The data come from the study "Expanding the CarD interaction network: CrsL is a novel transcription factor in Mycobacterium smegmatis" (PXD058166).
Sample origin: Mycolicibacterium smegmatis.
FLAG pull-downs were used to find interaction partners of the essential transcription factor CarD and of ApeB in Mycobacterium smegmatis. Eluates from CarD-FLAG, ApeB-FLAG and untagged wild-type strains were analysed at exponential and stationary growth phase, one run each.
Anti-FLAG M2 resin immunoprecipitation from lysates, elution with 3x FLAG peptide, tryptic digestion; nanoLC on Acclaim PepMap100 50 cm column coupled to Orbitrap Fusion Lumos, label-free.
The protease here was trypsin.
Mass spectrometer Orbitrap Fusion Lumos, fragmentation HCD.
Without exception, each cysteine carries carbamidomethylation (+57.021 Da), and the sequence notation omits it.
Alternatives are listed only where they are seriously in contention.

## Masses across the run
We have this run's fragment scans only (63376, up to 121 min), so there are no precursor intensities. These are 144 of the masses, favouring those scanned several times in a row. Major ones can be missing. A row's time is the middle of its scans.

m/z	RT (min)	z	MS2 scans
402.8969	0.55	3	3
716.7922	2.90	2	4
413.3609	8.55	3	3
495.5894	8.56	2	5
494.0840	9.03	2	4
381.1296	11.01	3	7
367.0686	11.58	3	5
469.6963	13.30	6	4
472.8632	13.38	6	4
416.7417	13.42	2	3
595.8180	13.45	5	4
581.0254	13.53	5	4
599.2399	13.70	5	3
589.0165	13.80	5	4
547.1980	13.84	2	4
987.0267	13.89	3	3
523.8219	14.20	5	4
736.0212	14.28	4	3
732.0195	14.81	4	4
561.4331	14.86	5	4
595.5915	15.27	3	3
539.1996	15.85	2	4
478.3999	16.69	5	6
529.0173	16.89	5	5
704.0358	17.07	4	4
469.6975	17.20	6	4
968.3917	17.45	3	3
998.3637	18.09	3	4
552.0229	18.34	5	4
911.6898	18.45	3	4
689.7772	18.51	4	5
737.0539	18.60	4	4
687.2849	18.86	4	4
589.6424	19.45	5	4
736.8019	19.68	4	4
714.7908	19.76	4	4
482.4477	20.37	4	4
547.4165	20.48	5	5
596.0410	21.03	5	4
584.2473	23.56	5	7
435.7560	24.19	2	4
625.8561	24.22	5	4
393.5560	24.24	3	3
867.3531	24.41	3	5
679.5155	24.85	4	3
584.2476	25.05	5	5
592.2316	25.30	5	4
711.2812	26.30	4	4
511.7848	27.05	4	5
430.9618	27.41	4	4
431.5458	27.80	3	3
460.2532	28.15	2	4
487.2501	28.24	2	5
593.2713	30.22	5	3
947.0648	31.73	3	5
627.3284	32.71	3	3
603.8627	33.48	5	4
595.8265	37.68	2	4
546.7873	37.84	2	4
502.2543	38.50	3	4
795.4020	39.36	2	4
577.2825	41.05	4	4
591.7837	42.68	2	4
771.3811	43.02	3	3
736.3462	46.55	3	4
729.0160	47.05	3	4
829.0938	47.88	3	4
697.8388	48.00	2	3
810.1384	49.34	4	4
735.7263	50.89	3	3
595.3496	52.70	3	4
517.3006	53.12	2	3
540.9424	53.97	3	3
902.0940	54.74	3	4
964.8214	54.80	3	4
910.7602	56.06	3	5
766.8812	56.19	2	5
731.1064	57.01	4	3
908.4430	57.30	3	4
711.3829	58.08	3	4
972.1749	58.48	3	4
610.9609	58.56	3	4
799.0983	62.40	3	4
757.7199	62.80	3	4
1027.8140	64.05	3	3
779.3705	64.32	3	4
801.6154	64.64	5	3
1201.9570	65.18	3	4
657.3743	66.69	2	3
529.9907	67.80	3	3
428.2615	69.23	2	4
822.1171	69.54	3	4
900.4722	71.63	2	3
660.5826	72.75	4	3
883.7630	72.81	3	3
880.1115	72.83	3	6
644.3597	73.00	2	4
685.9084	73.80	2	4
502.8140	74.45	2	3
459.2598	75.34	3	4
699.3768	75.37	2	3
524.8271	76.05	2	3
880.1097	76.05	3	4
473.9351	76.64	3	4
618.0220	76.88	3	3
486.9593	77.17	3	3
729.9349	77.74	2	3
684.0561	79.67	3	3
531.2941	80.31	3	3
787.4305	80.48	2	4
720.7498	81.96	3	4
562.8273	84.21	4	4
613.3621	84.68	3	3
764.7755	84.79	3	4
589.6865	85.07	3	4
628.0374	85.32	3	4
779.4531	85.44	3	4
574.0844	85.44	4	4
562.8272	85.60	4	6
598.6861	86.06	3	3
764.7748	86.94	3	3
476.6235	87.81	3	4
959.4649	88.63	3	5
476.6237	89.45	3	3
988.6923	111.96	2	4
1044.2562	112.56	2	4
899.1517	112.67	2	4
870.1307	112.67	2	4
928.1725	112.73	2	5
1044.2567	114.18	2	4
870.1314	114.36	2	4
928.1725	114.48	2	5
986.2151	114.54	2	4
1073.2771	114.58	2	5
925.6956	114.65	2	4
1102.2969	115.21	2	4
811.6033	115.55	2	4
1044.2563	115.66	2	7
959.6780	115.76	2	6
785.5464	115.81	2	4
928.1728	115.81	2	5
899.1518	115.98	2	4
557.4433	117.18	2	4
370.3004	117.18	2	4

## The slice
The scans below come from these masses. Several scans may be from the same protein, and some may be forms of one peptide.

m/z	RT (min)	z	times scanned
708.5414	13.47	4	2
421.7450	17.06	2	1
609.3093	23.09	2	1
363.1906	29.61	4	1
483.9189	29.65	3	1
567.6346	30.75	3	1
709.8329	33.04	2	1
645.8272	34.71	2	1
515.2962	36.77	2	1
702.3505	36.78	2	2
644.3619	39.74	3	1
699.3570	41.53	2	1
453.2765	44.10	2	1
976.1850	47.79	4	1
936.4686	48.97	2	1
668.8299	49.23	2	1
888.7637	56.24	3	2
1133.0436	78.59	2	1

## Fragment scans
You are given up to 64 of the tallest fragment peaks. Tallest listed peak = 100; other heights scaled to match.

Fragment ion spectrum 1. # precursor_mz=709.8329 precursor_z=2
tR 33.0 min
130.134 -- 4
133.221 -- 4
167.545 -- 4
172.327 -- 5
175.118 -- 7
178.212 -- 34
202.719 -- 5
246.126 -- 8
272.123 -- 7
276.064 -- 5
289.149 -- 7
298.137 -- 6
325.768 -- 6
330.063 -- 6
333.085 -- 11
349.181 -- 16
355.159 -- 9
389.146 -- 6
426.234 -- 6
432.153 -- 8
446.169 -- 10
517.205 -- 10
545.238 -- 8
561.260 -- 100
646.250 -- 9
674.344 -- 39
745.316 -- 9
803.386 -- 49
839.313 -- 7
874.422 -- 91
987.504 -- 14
Plausible peptides:
* VGDCLAEIPDSSR	confident
Peaks accounted for: 175.118 y1, 272.123 b3, 276.064 int(DC), 333.085 int(GDC), 349.181 y3, 389.146 int(DCL), 432.153 b4, 446.169 int(GDCL), 545.238 b5, 561.260 y5, 674.344 y6, 745.316 b7, 803.386 y7, 874.422 y8, 987.504 y9

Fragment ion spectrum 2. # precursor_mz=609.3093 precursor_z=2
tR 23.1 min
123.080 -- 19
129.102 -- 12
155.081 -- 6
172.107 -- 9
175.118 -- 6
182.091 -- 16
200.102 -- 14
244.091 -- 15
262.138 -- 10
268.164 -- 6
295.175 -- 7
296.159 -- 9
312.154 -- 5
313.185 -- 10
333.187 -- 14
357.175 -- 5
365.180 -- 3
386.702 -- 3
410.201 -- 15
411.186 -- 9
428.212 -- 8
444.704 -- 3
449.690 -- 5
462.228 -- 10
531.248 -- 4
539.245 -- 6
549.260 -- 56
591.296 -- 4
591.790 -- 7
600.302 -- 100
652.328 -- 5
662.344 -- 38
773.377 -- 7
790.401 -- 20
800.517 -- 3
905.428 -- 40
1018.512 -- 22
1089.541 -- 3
Plausible peptides:
* QAIDQLSESAR	confident
Peaks accounted for: 172.107 a2, 175.118 y1, 182.091 b2-H2O, 200.102 b2, 244.091 int(DQ), 295.175 b3-H2O, 296.159 b3-NH3, 313.185 b3, 333.187 y3, 357.175 int(IDQ), 386.702 y7-H2O^2, 410.201 b4-H2O, 411.186 b4-NH3, 428.212 b4, 444.704 y8-NH3^2, 462.228 y4, 531.248 y5-H2O, 539.245 b5-NH3, 549.260 y5, 600.302 parent-H2O^2, 652.328 b6-NH3, 662.344 y6, 773.377 y7-NH3, 790.401 y7, 905.428 y8, 1018.512 y9, 1089.541 y10

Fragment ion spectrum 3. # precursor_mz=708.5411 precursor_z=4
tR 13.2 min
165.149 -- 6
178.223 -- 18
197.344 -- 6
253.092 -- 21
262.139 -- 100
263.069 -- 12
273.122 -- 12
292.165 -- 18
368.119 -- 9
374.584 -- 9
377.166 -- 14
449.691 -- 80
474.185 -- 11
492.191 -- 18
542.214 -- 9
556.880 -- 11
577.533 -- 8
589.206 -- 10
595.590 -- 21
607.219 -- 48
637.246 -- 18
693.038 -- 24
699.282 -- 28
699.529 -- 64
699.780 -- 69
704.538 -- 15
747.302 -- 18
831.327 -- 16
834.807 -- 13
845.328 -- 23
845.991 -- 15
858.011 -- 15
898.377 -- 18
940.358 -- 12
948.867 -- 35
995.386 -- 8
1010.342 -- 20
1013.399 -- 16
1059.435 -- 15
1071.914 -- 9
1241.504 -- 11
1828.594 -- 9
Plausible peptides: unidentified

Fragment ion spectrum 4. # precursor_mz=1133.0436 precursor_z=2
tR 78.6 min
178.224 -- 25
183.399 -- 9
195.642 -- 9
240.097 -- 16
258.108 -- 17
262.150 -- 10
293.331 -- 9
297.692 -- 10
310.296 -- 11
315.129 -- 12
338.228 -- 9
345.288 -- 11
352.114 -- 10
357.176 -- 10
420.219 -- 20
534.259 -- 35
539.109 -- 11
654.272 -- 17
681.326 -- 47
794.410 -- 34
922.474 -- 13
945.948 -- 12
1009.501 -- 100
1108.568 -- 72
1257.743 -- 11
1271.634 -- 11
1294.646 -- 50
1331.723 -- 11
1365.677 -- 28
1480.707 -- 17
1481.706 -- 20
Plausible peptides: no confident match

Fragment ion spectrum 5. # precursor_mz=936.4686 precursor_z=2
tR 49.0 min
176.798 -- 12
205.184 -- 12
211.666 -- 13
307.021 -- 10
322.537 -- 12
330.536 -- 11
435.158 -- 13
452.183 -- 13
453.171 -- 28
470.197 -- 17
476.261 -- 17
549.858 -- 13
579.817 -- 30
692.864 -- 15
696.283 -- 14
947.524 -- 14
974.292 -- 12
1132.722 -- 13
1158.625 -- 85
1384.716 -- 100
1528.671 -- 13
Plausible peptides:
* GTNGSAPEPNSTGILGLMR	possible
Peaks accounted for: 470.197 b6-H2O, 476.261 y4, 579.817 y11^2, 692.864 y13^2, 696.283 b8-H2O, 947.524 y9, 1158.625 y11, 1384.716 y13

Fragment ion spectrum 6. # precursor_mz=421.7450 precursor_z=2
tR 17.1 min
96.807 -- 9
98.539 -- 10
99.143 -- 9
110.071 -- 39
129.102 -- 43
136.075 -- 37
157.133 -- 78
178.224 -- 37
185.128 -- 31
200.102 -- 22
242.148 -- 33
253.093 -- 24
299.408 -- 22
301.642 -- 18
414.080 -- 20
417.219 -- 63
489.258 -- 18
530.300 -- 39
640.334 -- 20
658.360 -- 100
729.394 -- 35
Plausible peptides:
* LAGALGGAGR	confident
Peaks accounted for: 157.133 a2, 185.128 b2, 200.102 int(AGA), 242.148 b3, 417.219 y5, 530.300 y6, 658.360 y8, 729.394 y9

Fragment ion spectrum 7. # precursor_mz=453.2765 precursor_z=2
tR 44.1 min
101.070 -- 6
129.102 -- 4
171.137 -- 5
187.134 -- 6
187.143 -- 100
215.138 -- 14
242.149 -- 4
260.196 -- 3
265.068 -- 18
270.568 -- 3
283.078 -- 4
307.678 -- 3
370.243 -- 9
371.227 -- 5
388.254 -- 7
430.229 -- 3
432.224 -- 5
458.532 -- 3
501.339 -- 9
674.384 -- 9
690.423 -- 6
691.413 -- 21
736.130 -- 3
Plausible peptides: no confident match

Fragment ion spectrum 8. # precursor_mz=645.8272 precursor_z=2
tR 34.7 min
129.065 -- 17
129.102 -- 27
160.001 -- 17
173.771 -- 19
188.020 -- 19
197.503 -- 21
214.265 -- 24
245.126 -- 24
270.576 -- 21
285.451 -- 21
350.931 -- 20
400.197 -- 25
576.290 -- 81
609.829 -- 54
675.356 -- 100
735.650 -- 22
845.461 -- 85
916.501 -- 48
Plausible peptides:
* ASDTAGLVGAAMAR	probable
Peaks accounted for: 129.065 int(AG), 576.290 y6, 675.356 y7, 845.461 y9, 916.501 y10

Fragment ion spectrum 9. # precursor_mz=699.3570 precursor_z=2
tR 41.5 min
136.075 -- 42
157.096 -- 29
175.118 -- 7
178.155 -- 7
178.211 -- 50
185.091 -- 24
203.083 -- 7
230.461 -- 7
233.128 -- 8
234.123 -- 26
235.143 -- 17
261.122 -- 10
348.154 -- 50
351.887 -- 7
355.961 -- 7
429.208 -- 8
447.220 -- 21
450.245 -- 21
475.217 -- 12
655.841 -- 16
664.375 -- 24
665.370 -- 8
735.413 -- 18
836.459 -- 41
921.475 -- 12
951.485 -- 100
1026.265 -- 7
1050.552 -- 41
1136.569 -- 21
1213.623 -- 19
Plausible peptides:
* SPYVDTATIGFAR	confident
Peaks accounted for: 136.075 immonium Y, 157.096 a2, 175.118 y1, 185.091 b2, 233.128 int(PY-CO), 261.122 int(PY), 348.154 b3, 429.208 b4-H2O, 447.220 b4, 450.245 y4, 475.217 int(PYVD), 655.841 y12^2, 664.375 y6, 735.413 y7, 836.459 y8, 951.485 y9, 1050.552 y10, 1213.623 y11

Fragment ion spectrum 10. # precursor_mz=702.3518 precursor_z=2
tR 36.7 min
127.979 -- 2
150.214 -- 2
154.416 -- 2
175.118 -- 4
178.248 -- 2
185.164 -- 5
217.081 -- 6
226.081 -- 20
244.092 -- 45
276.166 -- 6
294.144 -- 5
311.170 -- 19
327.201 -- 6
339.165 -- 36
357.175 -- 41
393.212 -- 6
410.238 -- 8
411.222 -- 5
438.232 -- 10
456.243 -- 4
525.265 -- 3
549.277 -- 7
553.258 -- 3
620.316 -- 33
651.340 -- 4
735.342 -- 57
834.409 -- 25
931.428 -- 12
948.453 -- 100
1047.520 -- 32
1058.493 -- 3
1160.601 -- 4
Plausible peptides:
* ENLVNVDACITR	confident
Peaks accounted for: 175.118 y1, 226.081 b2-H2O, 244.092 b2, 276.166 y2, 327.201 int(NLV), 339.165 b3-H2O, 357.175 b3, 438.232 b4-H2O, 456.243 b4, 549.277 y4, 553.258 b5-NH3, 620.316 y5, 651.340 b6-H2O, 735.342 y6, 834.409 y7, 931.428 y8-NH3, 948.453 y8, 1047.520 y9, 1160.601 y10

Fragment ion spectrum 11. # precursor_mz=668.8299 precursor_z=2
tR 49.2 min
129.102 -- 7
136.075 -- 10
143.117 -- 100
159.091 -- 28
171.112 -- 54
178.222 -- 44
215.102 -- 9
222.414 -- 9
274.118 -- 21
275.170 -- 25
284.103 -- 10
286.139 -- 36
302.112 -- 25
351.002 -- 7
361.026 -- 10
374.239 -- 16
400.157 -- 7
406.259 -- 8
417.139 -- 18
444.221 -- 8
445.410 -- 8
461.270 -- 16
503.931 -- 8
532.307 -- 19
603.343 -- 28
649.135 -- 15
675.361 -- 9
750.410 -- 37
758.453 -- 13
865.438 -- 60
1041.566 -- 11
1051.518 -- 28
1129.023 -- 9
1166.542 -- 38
Plausible peptides:
* AVDWDFAASVGAK	confident
Peaks accounted for: 129.102 y1-H2O, 143.117 a2, 159.091 immonium W, 171.112 b2, 215.102 int(VD), 274.118 int(DW-CO), 275.170 y3, 286.139 b3, 302.112 int(DW), 374.239 y4, 417.139 int(DWD), 461.270 y5, 532.307 y6, 603.343 y7, 750.410 y8, 865.438 y9, 1051.518 y10, 1166.542 y11

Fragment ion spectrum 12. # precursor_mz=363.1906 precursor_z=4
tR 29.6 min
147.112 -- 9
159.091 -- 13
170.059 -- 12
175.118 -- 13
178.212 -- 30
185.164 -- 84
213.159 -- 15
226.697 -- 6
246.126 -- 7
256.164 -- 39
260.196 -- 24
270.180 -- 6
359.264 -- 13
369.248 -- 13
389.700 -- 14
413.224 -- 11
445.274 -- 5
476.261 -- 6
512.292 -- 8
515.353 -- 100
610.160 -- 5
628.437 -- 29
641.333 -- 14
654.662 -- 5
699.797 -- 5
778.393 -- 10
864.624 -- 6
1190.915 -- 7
Plausible peptides:
* LWVCLHEVTHR	confident
Peaks accounted for: 159.091 immonium W, 175.118 y1, 389.700 y6^2, 413.224 y3, 512.292 y4, 641.333 y5, 778.393 y6

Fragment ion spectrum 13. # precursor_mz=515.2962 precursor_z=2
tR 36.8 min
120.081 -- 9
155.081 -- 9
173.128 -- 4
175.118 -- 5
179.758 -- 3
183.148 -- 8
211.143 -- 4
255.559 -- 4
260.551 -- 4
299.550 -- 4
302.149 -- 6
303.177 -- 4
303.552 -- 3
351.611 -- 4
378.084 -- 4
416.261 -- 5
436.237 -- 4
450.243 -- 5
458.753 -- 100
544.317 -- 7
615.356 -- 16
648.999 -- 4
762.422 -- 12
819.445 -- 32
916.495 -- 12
Plausible peptides:
* IPGFAQLQR	confident
Peaks accounted for: 120.081 immonium F, 155.081 int(PG), 175.118 y1, 183.148 a2, 211.143 b2, 302.149 int(PGF), 303.177 y2, 416.261 y3, 450.243 y8-NH3^2, 458.753 y8^2, 544.317 y4, 615.356 y5, 762.422 y6, 819.445 y7, 916.495 y8

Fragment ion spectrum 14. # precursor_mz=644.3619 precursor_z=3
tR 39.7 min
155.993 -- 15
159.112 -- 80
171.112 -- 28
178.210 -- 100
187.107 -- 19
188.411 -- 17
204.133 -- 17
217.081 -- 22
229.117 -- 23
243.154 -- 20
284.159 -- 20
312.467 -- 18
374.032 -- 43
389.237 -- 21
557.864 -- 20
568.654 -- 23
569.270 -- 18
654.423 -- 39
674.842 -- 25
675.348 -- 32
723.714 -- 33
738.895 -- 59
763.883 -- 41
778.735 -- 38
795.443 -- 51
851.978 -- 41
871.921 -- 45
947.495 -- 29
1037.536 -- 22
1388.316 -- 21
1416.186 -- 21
Plausible peptides:
* DLLLEHRDPSTPVIIGR	probable
Peaks accounted for: 229.117 b2, 654.423 y6, 738.895 y13^2, 795.443 y14^2, 851.978 y15^2

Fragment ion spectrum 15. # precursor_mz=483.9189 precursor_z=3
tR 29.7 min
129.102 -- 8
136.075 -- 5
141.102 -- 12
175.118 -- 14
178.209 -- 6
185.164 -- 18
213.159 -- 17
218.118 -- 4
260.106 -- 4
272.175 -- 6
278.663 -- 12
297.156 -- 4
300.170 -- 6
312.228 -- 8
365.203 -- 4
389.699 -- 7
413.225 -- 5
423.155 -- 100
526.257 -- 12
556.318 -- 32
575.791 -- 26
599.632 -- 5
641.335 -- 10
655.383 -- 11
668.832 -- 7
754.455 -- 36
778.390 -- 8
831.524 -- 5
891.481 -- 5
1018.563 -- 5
The same neutral mass as scan 12, in a different charge state and at about the same time. The peaks in common include that scan's y1, y3, y5, y6 and y6^2.
Plausible peptides:
* LWVCLHEVTHR	confident
Peaks accounted for: 175.118 y1, 272.175 a2, 300.170 b2, 389.699 y6^2, 413.225 y3, 526.257 y8^2, 575.791 y9^2, 641.335 y5, 668.832 y10^2, 778.390 y6, 891.481 y7

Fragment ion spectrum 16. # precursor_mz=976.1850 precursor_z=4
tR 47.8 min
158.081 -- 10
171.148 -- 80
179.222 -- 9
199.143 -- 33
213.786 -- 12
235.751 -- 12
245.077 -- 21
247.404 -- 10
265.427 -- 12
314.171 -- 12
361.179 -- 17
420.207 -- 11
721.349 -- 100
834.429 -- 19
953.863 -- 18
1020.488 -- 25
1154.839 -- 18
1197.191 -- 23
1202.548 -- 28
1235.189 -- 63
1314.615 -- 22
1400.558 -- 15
Plausible peptides:
* VVDEDEDEDDIPKPDASRDTDAPDELDALPGFEGSK	possible
Peaks accounted for: 171.148 a2, 199.143 b2, 245.077 int(DE), 314.171 b3, 361.179 y7^2, 420.207 y4, 721.349 y7, 834.429 y8, 1020.488 y10, 1235.189 y34^3, 1314.615 y25^2

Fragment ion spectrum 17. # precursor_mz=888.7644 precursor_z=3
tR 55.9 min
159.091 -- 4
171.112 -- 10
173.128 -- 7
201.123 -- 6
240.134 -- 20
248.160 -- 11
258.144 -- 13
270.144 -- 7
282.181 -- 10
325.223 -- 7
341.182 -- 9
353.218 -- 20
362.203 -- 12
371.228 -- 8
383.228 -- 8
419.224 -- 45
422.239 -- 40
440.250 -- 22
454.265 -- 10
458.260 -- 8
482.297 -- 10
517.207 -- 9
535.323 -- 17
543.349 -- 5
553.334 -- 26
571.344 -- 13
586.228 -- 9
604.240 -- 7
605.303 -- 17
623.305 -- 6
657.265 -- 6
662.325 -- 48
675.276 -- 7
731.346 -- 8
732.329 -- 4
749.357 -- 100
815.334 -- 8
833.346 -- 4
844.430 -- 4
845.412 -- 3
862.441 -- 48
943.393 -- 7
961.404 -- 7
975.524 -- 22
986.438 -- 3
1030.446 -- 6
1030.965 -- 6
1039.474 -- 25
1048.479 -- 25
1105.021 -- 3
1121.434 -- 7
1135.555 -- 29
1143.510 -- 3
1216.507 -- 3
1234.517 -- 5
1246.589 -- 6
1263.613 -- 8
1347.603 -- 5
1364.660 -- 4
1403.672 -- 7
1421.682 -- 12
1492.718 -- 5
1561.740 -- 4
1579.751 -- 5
Plausible peptides:
* DEHQLRENLGAVGWQLDDDQVAR	possible
Peaks accounted for: 159.091 immonium W, 623.305 y10^2, 1135.555 b9, 1246.589 b11-NH3, 1263.613 b11
Apparently also in the isolation window: VASISLPTSCASAGTQCLISGWGNTK/3 at m/z 889.44, with 171.112 b2, 248.160 y2, 258.144 b3, 362.203 y3, 371.228 b4, 419.224 y4, 458.260 b5, 571.344 b6, 605.303 y5, 662.325 y6, 749.357 y7, 862.441 y8, 975.524 y9, 1364.660 y12, 1421.682 y13, 1492.718 y14, 1579.751 y15

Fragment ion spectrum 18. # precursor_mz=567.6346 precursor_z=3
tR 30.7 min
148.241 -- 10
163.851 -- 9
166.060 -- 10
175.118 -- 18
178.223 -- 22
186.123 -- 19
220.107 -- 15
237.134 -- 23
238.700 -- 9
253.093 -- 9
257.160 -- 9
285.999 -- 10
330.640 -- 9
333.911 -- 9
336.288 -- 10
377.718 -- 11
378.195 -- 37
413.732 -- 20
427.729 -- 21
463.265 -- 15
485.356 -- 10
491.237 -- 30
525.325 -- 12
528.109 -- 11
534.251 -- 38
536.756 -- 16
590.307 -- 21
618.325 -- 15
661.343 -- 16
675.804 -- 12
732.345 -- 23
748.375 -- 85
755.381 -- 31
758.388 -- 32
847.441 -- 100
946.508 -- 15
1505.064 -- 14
Plausible peptides:
* GKAFVDHVVSAVGMQR	confident
Peaks accounted for: 175.118 y1, 186.123 b2, 237.134 int(HV), 253.093 int(DH), 257.160 b3, 378.195 b7^2, 427.729 b8^2, 491.237 y4, 590.307 y5, 618.325 b6, 661.343 y6, 748.375 y7, 755.381 b7, 758.388 y14^2, 847.441 y8, 946.508 y9

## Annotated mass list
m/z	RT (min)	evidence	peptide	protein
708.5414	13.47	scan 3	unknown	-
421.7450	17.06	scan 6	LAGALGGAGR	PTS system, Fru family protein, IIABC components (A0QNL3)
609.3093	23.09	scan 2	QAIDQLSESAR	Hydrolase (A0R595)
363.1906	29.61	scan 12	LWVCLHEVTHR	Hydrolase (A0R595)
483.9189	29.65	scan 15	LWVCLHEVTHR	Hydrolase (A0R595)
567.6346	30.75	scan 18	GKAFVDHVVSAVGMQR	Hydrolase (A0R595)
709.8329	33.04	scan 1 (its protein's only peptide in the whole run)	VGDCLAEIPDSSR	Septum formation-related domain-containing protein (A0QQN9) (rests on one peptide)
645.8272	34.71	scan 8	ASDTAGLVGAAMAR	PTS system, Fru family protein, IIABC components (A0QNL3)
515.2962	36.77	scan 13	IPGFAQLQR	PTS system, glucose-specific IIBC component (A0QU86)
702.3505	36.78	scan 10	ENLVNVDACITR	PTS system, glucose-specific IIBC component (A0QU86)
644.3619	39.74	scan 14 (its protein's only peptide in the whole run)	DLLLEHRDPSTPVIIGR	Cobalamin biosynthesis protein cobIJ (A0QZ26) (rests on one peptide)
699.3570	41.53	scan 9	SPYVDTATIGFAR	PTS system, Fru family protein, IIABC components (A0QNL3)
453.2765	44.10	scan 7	unknown	-
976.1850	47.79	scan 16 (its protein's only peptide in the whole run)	VVDEDEDEDDIPKPDASRDTDAPDELDALPGFEGSK (uncertain)	NADH-ubiquinone/plastoquinone oxidoreductase chain 4l family protein (A0QQR2), if the peptide is right (rests on one peptide)
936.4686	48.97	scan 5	GTNGSAPEPNSTGILGLMR (uncertain)	Hydrolase (A0R595), if the peptide is right
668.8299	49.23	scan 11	AVDWDFAASVGAK	Hydrolase (A0R595)
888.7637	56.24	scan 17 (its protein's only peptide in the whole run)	DEHQLRENLGAVGWQLDDDQVAR (only a guess)	Aldo/keto reductase (A0R2P9), if the peptide is right (rests on one peptide)
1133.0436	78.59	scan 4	unknown	-

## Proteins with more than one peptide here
- Scans 2, 11, 12, 15 and 18: 4 peptides of Hydrolase (MSMEG_6112, A0R595). These scans cover residues 11-23, 38-48, 164-174 and 314-329 of its 357 residues. Scan 5 may belong here too.
- Scans 6, 8 and 9: 3 peptides of PTS system, Fru family protein, IIABC components (MSMEG_0085, A0QNL3). These scans cover residues 28-51 and 70-82 of its 671 residues.
- Scans 10 and 13: 2 peptides of PTS system, glucose-specific IIBC component (MSMEG_2116, A0QU86). These scans cover residues 18-26 and 466-477 of its 527 residues.